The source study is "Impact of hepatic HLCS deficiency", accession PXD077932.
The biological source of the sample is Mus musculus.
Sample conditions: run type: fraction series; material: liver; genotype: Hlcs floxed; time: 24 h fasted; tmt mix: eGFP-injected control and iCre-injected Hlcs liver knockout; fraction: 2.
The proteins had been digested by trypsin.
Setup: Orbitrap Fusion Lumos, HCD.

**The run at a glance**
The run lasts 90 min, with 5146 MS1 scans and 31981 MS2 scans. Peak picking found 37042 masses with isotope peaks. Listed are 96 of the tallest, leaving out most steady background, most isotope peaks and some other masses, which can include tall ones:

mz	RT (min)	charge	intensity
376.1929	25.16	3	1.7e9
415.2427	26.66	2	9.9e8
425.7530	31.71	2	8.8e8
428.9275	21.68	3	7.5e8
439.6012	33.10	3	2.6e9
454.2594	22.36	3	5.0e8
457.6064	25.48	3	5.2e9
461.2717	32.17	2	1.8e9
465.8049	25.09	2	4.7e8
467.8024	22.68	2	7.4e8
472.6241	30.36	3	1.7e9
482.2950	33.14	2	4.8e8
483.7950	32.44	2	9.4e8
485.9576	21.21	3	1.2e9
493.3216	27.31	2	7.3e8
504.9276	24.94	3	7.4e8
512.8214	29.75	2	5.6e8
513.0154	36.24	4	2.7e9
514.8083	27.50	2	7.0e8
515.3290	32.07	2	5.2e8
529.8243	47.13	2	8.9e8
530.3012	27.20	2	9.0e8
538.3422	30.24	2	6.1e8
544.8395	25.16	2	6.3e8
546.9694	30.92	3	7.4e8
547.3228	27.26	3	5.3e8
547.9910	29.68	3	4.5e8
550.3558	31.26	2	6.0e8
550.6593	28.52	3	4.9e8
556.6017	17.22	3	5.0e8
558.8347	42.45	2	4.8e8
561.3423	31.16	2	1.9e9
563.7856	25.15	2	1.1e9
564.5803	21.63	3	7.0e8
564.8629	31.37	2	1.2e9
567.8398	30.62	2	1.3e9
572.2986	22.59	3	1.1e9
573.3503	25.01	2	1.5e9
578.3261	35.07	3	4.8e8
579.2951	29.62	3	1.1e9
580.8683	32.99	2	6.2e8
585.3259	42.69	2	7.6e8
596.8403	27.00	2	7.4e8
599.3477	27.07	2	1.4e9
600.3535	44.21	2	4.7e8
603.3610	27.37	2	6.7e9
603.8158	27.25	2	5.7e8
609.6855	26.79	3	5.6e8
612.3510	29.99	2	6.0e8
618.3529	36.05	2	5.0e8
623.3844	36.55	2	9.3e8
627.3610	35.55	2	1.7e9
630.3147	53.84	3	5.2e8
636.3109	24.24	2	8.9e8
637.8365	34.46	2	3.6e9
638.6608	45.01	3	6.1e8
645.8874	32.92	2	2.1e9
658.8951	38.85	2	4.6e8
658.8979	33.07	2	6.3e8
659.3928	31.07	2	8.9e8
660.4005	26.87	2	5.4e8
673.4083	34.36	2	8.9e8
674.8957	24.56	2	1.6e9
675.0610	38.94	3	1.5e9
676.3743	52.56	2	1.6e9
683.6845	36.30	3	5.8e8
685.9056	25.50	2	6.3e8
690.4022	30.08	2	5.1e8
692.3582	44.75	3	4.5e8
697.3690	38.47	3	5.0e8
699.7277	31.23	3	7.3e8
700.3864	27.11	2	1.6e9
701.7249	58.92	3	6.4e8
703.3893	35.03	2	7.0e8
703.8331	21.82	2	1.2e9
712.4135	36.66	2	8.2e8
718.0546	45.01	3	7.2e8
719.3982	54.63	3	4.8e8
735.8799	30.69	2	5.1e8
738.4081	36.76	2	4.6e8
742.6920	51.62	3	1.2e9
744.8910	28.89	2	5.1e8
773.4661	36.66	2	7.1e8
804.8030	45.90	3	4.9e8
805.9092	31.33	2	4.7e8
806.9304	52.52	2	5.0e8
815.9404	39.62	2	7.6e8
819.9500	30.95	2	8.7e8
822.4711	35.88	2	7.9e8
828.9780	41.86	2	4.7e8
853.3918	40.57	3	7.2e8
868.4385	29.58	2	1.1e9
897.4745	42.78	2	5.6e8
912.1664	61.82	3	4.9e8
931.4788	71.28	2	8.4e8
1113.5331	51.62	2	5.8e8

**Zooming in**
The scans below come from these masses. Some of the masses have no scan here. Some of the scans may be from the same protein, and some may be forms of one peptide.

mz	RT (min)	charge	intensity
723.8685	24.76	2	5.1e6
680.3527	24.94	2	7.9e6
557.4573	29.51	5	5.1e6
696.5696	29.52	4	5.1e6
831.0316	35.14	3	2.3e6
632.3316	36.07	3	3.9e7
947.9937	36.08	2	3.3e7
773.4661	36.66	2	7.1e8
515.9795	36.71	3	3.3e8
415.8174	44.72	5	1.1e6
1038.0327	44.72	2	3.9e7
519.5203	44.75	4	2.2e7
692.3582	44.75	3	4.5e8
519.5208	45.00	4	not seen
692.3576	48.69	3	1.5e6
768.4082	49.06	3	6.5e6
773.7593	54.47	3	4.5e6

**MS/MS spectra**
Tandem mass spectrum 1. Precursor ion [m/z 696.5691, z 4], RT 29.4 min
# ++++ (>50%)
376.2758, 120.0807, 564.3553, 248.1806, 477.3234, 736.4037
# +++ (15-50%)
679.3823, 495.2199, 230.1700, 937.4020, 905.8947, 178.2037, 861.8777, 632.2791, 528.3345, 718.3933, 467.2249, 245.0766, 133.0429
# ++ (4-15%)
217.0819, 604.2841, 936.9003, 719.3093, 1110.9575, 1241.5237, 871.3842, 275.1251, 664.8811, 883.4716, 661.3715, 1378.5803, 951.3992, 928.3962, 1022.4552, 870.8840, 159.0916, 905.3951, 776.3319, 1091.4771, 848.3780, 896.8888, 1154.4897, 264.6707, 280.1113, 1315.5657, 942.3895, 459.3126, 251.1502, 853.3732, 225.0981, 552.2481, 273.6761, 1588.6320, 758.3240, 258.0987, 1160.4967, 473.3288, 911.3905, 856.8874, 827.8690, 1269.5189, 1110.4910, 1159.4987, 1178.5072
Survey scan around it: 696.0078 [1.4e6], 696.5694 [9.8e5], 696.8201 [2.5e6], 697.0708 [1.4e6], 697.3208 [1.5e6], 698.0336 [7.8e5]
Peak assignments: y1 = 376.2758, y2 = 477.3234, y3 = 564.3553, y4 = 679.3823, y5 = 736.4037, y6 = 883.4716, b13 2+ = 870.8840, y2-H2O = 459.3126, y3-H2O 2+ = 273.6761, y4-H2O = 661.3715, y5-H2O = 718.3933, b13-H2O 2+ = 861.8777, b14-NH3 2+ = 942.3895, int HS = 225.0981, int LH = 251.1502, int HH = 275.1251, imm(F) = 120.0807, imm(C(cam)) = 133.0429, imm(W) = 159.0916, tag ion = 230.1700, b13 2+ M+1 = 871.3842
Potential peptides: {"[+229.1629]-DELHHSGWNTC[+57.0215]SSC[+57.0215]FGDSTK[+229.1629]": 0.90}

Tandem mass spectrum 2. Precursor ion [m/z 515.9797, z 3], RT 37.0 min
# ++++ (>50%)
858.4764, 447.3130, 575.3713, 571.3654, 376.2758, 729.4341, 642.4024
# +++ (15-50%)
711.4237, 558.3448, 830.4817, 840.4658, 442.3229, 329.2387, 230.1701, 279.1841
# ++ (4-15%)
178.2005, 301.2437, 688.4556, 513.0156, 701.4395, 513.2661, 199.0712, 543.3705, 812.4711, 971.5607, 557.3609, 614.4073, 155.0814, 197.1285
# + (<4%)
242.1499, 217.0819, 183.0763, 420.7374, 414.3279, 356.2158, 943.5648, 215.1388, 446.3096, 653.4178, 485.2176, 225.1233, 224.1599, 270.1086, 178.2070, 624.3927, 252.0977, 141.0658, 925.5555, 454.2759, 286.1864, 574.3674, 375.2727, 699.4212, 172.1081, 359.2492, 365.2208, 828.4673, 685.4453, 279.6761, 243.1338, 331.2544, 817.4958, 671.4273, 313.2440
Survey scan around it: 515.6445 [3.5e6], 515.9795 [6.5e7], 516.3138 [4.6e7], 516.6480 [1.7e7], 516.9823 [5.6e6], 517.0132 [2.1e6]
Peak assignments: y1 = 376.2758, y2 = 447.3130, y2 2+ = 224.1599, y3 = 575.3713, y4 = 688.4556, y5 = 817.4958, b1 = 329.2387, b2 = 442.3229, b3 = 571.3654, b4 = 642.4024, b5 = 729.4341, b6 = 858.4764, b7 = 971.5607, y1-NH3 = 359.2492, y3-H2O = 557.3609, y3-NH3 = 558.3448, y3-NH3 2+ = 279.6761, y4-NH3 = 671.4273, b4-H2O = 624.3927, b5-H2O = 711.4237, b6-H2O = 840.4658, a1 = 301.2437, a2 = 414.3279, a3 = 543.3705, a4 = 614.4073, a5 = 701.4395, a6 = 830.4817, a7 = 943.5648, int SE-H2O = 199.0712, int IE-CO = 215.1388, int SE = 217.0819, int IE-H2O = 225.1233, int IQ = 242.1499, int IE = 243.1338, tag ion = 230.1701
Potential peptides: {"[+229.1629]-VIEASEIQAK[+229.1629]": 0.99}

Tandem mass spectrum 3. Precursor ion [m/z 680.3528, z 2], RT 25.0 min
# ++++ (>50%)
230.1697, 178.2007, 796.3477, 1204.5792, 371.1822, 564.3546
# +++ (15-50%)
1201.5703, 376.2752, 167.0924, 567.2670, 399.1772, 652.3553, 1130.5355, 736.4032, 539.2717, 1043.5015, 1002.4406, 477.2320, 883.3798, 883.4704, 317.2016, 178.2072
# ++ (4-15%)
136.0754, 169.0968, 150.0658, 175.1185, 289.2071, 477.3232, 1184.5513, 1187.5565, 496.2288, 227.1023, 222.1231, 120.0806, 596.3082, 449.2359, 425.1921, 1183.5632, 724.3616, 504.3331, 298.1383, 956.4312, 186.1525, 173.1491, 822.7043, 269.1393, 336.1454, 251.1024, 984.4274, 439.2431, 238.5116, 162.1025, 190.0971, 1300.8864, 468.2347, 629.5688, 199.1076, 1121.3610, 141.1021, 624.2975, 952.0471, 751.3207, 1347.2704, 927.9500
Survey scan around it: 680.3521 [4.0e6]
Against scan 1, this peptide measures about 1423.56 Da lighter. Shared peaks include scan 1's y1, y2, y3, y5 and y6.
Peak assignments: y1 = 376.2752, y2 = 477.3232, y3 = 564.3546, y5 = 736.4032, y6 = 883.4704, y7 = 1043.5015, b1 = 317.2016, b2 = 477.2320, b3 = 624.2975, b5 = 796.3477, b6 = 883.3798, b7 = 984.4274, a1 = 289.2071, a2 = 449.2359, a3 = 596.3082, a7 = 956.4312, imm(F) = 120.0806, tag ion = 230.1697
Potential peptides: {"[+229.1629]-SC[+57.0215]FGDSTK[+229.1629]": 0.99}

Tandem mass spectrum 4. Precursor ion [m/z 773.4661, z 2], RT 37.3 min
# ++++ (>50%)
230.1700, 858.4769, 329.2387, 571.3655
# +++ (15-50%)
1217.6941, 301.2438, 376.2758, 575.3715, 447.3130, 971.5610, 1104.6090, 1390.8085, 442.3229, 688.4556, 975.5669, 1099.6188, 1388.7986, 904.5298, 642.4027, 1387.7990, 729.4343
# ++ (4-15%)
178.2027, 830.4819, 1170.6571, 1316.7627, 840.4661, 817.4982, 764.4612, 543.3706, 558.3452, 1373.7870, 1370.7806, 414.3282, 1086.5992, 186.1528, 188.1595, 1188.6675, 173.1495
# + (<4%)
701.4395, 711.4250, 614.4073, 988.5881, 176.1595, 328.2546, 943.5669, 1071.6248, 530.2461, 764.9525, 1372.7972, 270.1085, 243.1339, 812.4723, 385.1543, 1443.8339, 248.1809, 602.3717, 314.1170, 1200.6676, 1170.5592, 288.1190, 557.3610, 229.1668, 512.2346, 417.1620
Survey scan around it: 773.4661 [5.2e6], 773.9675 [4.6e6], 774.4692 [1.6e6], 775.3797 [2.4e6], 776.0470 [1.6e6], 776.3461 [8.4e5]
The same neutral mass as scan 2, at another charge and at about the same time. The peaks in common include that scan's b5, b6, b7, y1, y2, y3, y4 and y5.
Peak assignments: y1 = 376.2758, y2 = 447.3130, y3 = 575.3715, y4 = 688.4556, y5 = 817.4982, y6 = 904.5298, y7 = 975.5669, y8 = 1104.6090, y9 = 1217.6941, b1 = 329.2387, b2 = 442.3229, b3 = 571.3655, b4 = 642.4027, b5 = 729.4343, b6 = 858.4769, b7 = 971.5610, b8 = 1099.6188, b9 = 1170.6571, y3-H2O = 557.3610, y3-NH3 = 558.3452, y8-H2O = 1086.5992, y9-NH3 = 1200.6676, b5-H2O = 711.4250, b6-H2O = 840.4661, a1 = 301.2438, a2 = 414.3282, a3 = 543.3706, a4 = 614.4073, a5 = 701.4395, a6 = 830.4819, a7 = 943.5669, a8 = 1071.6248, prec-H2O 2+ = 764.4612, prec-NH3 2+ = 764.9525, int IE = 243.1339, int EAS-H2O = 270.1085, int EAS = 288.1190, int EASE = 417.1620, tag ion = 230.1700
Potential peptides: {"[+229.1629]-VIEASEIQAK[+229.1629]": 0.99}

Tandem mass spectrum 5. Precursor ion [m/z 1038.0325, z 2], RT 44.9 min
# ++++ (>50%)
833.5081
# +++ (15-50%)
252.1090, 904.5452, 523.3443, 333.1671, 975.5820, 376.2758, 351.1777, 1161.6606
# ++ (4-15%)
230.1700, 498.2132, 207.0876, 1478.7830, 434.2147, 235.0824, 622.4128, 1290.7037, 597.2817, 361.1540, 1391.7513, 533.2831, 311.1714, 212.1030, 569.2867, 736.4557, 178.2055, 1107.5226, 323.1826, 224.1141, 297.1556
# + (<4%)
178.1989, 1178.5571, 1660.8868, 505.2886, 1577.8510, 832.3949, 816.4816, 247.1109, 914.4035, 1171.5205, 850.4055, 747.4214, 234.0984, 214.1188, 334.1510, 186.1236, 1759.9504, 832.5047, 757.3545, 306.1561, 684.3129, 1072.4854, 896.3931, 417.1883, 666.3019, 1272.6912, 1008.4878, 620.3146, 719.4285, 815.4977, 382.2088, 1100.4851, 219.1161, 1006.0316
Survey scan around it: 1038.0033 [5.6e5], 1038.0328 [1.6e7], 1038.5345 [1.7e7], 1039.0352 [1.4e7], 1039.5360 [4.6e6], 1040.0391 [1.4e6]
Peak assignments: y1 = 376.2758, y2 = 523.3443, y3 = 622.4128, y4 = 736.4557, y5 = 833.5081, y6 = 904.5452, y7 = 975.5820, y8 = 1161.6606, y9 = 1290.7037, y10 = 1391.7513, y11 = 1478.7830, y12 = 1577.8510, b2 = 252.1090, b3 = 351.1777, b4 = 498.2132, b5 = 597.2817, b6 = 684.3129, b8 = 914.4035, b9 = 1100.4851, b10 = 1171.5205, b15 2+ = 850.4055, y4-NH3 = 719.4285, y5-NH3 = 816.4816, y9-H2O = 1272.6912, y13-CH4SO = 1660.8868, y14-CH4SO = 1759.9504, b2-H2O = 234.0984, b2-NH3 = 235.0824, b3-H2O = 333.1671, b3-NH3 = 334.1510, b4-CH4SO = 434.2147, b5-CH4SO = 533.2831, b6-CH4SO = 620.3146, b6-H2O = 666.3019, b8-H2O = 896.3931, b10-CH4SO = 1107.5226, b11-CH4SO = 1178.5571, a2 = 224.1141, a3 = 323.1826, a5 = 569.2867, a9 = 1072.4854, prec-CH4SO 2+ = 1006.0316, int NV-CO = 186.1236, int PN = 212.1030, int NV = 214.1188, int VM[+15.9949]-CO = 219.1161, int VM[+15.9949] = 247.1109, int PNV = 311.1714, int NVM[+15.9949] = 361.1540, int APNV = 382.2088, tag ion = 230.1700
Potential peptides: {"HNVM[+15.9949]VSTEWAAPNVFK[+229.1629]": 0.99}

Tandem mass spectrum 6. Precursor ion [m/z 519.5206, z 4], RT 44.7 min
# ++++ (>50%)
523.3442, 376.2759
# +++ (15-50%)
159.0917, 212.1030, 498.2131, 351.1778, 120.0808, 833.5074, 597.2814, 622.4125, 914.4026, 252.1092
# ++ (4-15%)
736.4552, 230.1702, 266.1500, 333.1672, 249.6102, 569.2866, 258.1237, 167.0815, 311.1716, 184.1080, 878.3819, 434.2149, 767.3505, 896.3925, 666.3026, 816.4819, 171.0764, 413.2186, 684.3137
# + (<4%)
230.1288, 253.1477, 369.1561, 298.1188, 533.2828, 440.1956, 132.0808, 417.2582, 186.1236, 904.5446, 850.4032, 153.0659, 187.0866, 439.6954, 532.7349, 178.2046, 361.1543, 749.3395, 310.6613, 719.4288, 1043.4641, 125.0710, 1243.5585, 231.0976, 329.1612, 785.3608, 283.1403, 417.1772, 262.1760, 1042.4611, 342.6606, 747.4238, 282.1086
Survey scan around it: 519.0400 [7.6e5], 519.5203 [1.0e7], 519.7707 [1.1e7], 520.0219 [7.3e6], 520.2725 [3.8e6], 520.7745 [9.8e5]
The same neutral mass as scan 5, at another charge and at about the same time. The peaks in common include scan 5's b8, b15 2+, y1, y2, y3, y4, y5 and y6.
Peak assignments: y1 = 376.2759, y2 = 523.3442, y2 2+ = 262.1760, y3 = 622.4125, y4 = 736.4552, y5 = 833.5074, y5 2+ = 417.2582, y6 = 904.5446, b2 = 252.1092, b3 = 351.1778, b4 = 498.2131, b4 2+ = 249.6102, b5 = 597.2814, b6 = 684.3137, b6 2+ = 342.6606, b7 = 785.3608, b8 = 914.4026, b15 2+ = 850.4032, y4-NH3 = 719.4288, y5-NH3 = 816.4819, b3-H2O = 333.1672, b4-CH4SO = 434.2149, b5-CH4SO = 533.2828, b6-H2O = 666.3026, b7-H2O = 767.3505, b8-H2O = 896.3925, a5 = 569.2866, int PN-CO = 184.1080, int PN = 212.1030, int WA-CO = 230.1288, int TE = 231.0976, int WA = 258.1237, int APN = 283.1403, int PNV = 311.1716, int WAA = 329.1612, int NVM[+15.9949] = 361.1543, int TEW = 417.1772, imm(F) = 120.0808, imm(W) = 159.0917, tag ion = 230.1702
Potential peptides: {"HNVM[+15.9949]VSTEWAAPNVFK[+229.1629]": 0.99}

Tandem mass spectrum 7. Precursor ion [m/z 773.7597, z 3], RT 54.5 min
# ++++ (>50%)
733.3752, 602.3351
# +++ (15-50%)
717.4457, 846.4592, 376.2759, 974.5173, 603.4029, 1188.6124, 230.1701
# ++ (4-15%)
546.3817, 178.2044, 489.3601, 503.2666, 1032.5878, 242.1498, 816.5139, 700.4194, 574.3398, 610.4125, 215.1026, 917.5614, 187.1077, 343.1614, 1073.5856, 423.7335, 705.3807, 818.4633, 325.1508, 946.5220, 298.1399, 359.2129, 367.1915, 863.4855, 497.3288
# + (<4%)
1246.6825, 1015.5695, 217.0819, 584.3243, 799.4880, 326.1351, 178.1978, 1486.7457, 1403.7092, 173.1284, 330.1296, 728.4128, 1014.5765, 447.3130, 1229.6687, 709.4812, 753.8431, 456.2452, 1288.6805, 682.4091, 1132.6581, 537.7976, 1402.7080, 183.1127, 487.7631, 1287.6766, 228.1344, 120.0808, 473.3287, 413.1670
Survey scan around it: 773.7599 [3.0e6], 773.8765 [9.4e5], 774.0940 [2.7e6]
Peak assignments: y1 = 376.2759, y2 = 489.3601, y3 = 546.3817, y4 = 603.4029, y5 = 717.4457, y6 = 816.5139, y7 = 917.5614, y8 = 1032.5878, y10 = 1246.6825, b1 = 359.2129, b3 = 503.2666, b4 = 602.3351, b5 = 733.3752, b6 = 846.4592, b7 = 974.5173, b8 = 1073.5856, b9 = 1188.6124, b10 = 1287.6766, b11 = 1402.7080, y5-NH3 = 700.4194, y6-NH3 = 799.4880, y8-H2O = 1014.5765, y8-NH3 = 1015.5695, y10-NH3 = 1229.6687, b4-H2O = 584.3243, a4 = 574.3398, a5 = 705.3807, a6 = 818.4633, a7 = 946.5220, int SV = 187.1077, int VD = 215.1026, int DT = 217.0819, int QV = 228.1344, int LQ = 242.1498, int DVD = 330.1296, int QVD = 343.1614, int LQVD = 456.2452, tag ion = 230.1701, b10 M+1 = 1288.6805, b11 M+1 = 1403.7092
Potential peptides: {"[+229.1629]-EGSVMLQVDVDTVNGGLK[+229.1629]": 0.99}

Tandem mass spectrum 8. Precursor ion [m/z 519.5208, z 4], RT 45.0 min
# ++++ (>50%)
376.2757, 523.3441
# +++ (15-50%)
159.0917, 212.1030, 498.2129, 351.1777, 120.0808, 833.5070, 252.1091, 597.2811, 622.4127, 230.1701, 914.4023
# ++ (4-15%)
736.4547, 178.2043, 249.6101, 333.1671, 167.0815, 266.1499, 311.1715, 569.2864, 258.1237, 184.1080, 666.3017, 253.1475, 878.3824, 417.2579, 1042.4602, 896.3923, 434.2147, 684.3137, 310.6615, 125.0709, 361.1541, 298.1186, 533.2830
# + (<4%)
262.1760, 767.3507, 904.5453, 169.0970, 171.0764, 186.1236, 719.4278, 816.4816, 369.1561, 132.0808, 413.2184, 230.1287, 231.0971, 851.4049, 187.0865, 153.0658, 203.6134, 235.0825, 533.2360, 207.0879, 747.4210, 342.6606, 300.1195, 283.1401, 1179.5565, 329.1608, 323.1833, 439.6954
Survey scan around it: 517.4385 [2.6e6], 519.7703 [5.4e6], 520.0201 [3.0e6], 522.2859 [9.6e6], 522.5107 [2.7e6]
The same precursor as scan 6 and at about the same time. Shared peaks include that scan's y1, y2, y2 2+, y3, y4, y5, y5 2+ and y6.
Peak assignments: y1 = 376.2757, y2 = 523.3441, y2 2+ = 262.1760, y3 = 622.4127, y4 = 736.4547, y5 = 833.5070, y5 2+ = 417.2579, y6 = 904.5453, b2 = 252.1091, b3 = 351.1777, b4 = 498.2129, b4 2+ = 249.6101, b5 = 597.2811, b6 = 684.3137, b6 2+ = 342.6606, b8 = 914.4023, y4-NH3 = 719.4278, y5-NH3 = 816.4816, b2-NH3 = 235.0825, b3-H2O = 333.1671, b4-CH4SO = 434.2147, b5-CH4SO = 533.2830, b6-H2O = 666.3017, b7-H2O = 767.3507, b8-H2O = 896.3923, a3 = 323.1833, a5 = 569.2864, int AP = 169.0970, int PN-CO = 184.1080, int PN = 212.1030, int WA-CO = 230.1287, int TE = 231.0971, int WA = 258.1237, int APN = 283.1401, int PNV = 311.1715, int WAA = 329.1608, int NVM[+15.9949] = 361.1541, imm(F) = 120.0808, imm(W) = 159.0917, tag ion = 230.1701
Potential peptides: {"HNVM[+15.9949]VSTEWAAPNVFK[+229.1629]": 0.99}

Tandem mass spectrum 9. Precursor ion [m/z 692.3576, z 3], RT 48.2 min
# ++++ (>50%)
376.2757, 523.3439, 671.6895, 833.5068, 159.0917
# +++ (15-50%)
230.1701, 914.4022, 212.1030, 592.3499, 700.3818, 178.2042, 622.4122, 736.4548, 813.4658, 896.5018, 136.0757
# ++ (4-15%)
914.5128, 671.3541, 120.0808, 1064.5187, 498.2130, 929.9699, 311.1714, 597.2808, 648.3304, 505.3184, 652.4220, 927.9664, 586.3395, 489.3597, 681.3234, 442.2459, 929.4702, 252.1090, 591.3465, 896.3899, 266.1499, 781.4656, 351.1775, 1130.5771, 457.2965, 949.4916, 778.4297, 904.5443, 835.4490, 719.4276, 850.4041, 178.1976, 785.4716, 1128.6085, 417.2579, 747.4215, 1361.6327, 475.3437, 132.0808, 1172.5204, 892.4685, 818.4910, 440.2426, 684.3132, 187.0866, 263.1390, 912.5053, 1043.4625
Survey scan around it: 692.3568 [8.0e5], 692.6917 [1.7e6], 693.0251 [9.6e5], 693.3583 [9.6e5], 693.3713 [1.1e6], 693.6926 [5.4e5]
Same neutral mass as scan 5, at another charge, but 3 min later. Shared peaks include that scan's b8, b15 2+, y1, y2, y3, y4, y5 and y6.
Peak assignments: y1 = 376.2757, y2 = 523.3439, y3 = 622.4122, y4 = 736.4548, y5 = 833.5068, y5 2+ = 417.2579, y6 = 904.5443, b2 = 252.1090, b3 = 351.1775, b4 = 498.2130, b5 = 597.2808, b6 = 684.3132, b8 = 914.4022, b15 2+ = 850.4041, y4-NH3 = 719.4276, b8-H2O = 896.3899, int PN = 212.1030, int PNV = 311.1714, imm(F) = 120.0808, imm(W) = 159.0917, tag ion = 230.1701
Potential peptides: {"HNVM[+15.9949]VSTEWAAPNVFK[+229.1629]": 0.99}

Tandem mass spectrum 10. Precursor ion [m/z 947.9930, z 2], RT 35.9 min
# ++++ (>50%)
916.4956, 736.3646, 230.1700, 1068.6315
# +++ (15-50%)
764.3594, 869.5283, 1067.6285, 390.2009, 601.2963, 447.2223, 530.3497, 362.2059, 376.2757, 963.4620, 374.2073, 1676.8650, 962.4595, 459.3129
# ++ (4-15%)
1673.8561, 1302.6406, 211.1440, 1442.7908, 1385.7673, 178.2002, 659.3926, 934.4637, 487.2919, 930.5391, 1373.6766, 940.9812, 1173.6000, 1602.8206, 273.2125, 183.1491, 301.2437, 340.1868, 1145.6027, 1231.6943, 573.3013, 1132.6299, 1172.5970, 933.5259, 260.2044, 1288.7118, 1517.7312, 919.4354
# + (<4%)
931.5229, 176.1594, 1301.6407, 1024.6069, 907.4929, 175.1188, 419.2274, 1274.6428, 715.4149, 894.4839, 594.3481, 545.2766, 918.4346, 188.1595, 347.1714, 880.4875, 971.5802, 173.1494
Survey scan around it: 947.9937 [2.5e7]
Peak assignments: y1 = 376.2757, y3 = 594.3481, y6 = 933.5259, b1 = 390.2009, b2 = 447.2223, b4 = 601.2963, b5 = 764.3594, b7 = 962.4595, b9 = 1172.5970, b10 = 1301.6407, y2-CH4SO = 459.3129, y3-CH4SO = 530.3497, y4-CH4SO = 659.3926, y6-CH4SO = 869.5283, y6-NH3 = 916.4956, y8-CH4SO = 1067.6285, a1 = 362.2059, a2 = 419.2274, a4 = 573.3013, a5 = 736.3646, a7 = 934.4637, int PLE = 340.1868, tag ion = 230.1700, b7 M+1 = 963.4620, b9 M+1 = 1173.6000
Potential peptides: {"[+229.1629]-C[+57.0215]GPGYPTPLEAM[+15.9949]K[+229.1629]": 0.99}

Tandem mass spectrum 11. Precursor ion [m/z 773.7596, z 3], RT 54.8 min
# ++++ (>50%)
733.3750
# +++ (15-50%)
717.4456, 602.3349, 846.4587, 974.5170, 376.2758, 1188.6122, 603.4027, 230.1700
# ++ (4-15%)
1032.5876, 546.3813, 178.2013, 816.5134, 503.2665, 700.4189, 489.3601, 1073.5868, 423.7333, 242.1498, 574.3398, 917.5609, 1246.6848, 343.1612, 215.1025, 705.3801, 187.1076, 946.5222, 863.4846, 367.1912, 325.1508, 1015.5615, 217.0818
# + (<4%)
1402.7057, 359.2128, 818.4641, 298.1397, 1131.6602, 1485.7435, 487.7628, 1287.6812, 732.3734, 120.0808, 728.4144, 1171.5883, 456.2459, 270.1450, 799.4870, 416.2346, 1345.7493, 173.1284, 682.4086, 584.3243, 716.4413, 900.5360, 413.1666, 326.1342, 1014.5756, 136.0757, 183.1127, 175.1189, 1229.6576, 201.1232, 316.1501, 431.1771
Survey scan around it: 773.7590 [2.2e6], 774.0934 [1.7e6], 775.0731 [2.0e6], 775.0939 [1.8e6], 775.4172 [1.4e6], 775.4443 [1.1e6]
Same precursor as scan 7 and at about the same time. The peaks in common include that scan's y2, y3, y4, y5, y6, y7, y8 and y10.
Peak assignments: y1 = 376.2758, y2 = 489.3601, y3 = 546.3813, y4 = 603.4027, y5 = 717.4456, y6 = 816.5134, y7 = 917.5609, y8 = 1032.5876, y9 = 1131.6602, y10 = 1246.6848, y11 = 1345.7493, b1 = 359.2128, b2 = 416.2346, b3 = 503.2665, b4 = 602.3349, b5 = 733.3750, b6 = 846.4587, b7 = 974.5170, b8 = 1073.5868, b9 = 1188.6122, b10 = 1287.6812, b11 = 1402.7057, y5-NH3 = 700.4189, y6-NH3 = 799.4870, y7-NH3 = 900.5360, y8-H2O = 1014.5756, y8-NH3 = 1015.5615, y10-NH3 = 1229.6576, b4-H2O = 584.3243, b9-NH3 = 1171.5883, b12-H2O = 1485.7435, a4 = 574.3398, a5 = 705.3801, a6 = 818.4641, a7 = 946.5222, int TV-CO = 173.1284, int TV-H2O = 183.1127, int SV = 187.1076, int TV = 201.1232, int VD = 215.1025, int DT = 217.0818, int LQ = 242.1498, int VDT-H2O = 298.1397, int VDT = 316.1501, int QVD = 343.1612, int DVDT = 431.1771, int LQVD = 456.2459, tag ion = 230.1700
Potential peptides: {"[+229.1629]-EGSVMLQVDVDTVNGGLK[+229.1629]": 0.99}

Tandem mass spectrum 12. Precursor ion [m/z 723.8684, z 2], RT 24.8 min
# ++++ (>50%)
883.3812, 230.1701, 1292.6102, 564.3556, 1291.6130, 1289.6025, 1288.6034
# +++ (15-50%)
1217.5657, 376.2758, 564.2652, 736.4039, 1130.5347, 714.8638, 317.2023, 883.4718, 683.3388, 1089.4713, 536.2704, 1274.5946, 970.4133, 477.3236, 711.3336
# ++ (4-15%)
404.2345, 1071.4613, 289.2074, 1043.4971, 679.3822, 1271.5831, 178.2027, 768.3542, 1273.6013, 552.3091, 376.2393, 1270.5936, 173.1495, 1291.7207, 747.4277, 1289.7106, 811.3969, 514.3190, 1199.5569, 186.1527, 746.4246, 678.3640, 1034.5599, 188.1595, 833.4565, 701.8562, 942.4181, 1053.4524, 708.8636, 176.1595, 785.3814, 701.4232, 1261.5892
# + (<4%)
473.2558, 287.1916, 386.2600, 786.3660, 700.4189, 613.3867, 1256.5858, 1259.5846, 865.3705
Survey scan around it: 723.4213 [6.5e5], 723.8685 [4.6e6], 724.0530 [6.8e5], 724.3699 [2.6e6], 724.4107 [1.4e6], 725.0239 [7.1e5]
Compared with scan 3, this peptide measures about 87.03 Da heavier. The peaks in common include scan 3's b1, y1, y2, y3, y5, y6 and y7. Shifted by that mass: that scan's b2 to 564.2652 (b3 here), b3 to 711.3336 (b4 here), b5 to 883.3812 (b6 here), b6 to 970.4133 (b7 here), b7 to 1071.4613 (b8 here).
Peak assignments: y1 = 376.2758, y2 = 477.3236, y3 = 564.3556, y4 = 679.3822, y5 = 736.4039, y6 = 883.4718, y7 = 1043.4971, y8 = 1130.5347, b1 = 317.2023, b2 = 404.2345, b3 = 564.2652, b4 = 711.3336, b5 = 768.3542, b6 = 883.3812, b7 = 970.4133, b8 = 1071.4613, b6-H2O = 865.3705, b8-H2O = 1053.4524, a1 = 289.2074, a2 = 376.2393, a3 = 536.2704, a4 = 683.3388, a7 = 942.4181, prec-H2O 2+ = 714.8638, tag ion = 230.1701
Potential peptides: {"[+229.1629]-SSC[+57.0215]FGDSTK[+229.1629]": 0.99}

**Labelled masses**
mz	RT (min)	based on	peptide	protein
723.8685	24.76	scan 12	[+229.1629]-SSC[+57.0215]FGDSTK[+229.1629]	Selenbp2 (or a close relative)
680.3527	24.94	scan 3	[+229.1629]-SC[+57.0215]FGDSTK[+229.1629]	Selenbp2 (or a close relative)
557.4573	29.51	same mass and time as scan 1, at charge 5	[+229.1629]-DELHHSGWNTC[+57.0215]SSC[+57.0215]FGDSTK[+229.1629]	Selenbp2 (or a close relative)
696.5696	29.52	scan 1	[+229.1629]-DELHHSGWNTC[+57.0215]SSC[+57.0215]FGDSTK[+229.1629]	Selenbp2 (or a close relative)
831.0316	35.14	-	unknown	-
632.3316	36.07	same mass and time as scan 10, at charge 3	[+229.1629]-C[+57.0215]GPGYPTPLEAM[+15.9949]K[+229.1629]	Selenbp2
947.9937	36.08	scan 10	[+229.1629]-C[+57.0215]GPGYPTPLEAM[+15.9949]K[+229.1629]	Selenbp2
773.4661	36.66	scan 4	[+229.1629]-VIEASEIQAK[+229.1629]	Selenbp2 (or a close relative)
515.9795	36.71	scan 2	[+229.1629]-VIEASEIQAK[+229.1629]	Selenbp2 (or a close relative)
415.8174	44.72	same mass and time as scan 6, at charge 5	HNVM[+15.9949]VSTEWAAPNVFK[+229.1629]	Selenbp2 (or a close relative)
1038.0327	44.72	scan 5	HNVM[+15.9949]VSTEWAAPNVFK[+229.1629]	Selenbp2 (or a close relative)
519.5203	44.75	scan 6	HNVM[+15.9949]VSTEWAAPNVFK[+229.1629]	Selenbp2 (or a close relative)
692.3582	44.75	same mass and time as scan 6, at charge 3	HNVM[+15.9949]VSTEWAAPNVFK[+229.1629]	Selenbp2 (or a close relative)
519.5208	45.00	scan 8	HNVM[+15.9949]VSTEWAAPNVFK[+229.1629]	Selenbp2 (or a close relative)
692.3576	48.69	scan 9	HNVM[+15.9949]VSTEWAAPNVFK[+229.1629]	Selenbp2 (or a close relative)
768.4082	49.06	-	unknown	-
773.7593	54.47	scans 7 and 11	[+229.1629]-EGSVMLQVDVDTVNGGLK[+229.1629]	Selenbp2

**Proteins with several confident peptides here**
- Scans 1, 2, 3, 4, 5, 6, 7, 8, 9, 10, 11 and 12: 7 peptides of Selenium-binding protein 2 (Selenbp2, Q63836). These scans cover residues 8-20, 70-89, 121-130, 196-211 and 420-437 of its 472 residues. 5 of the peptides could also come from a close relative.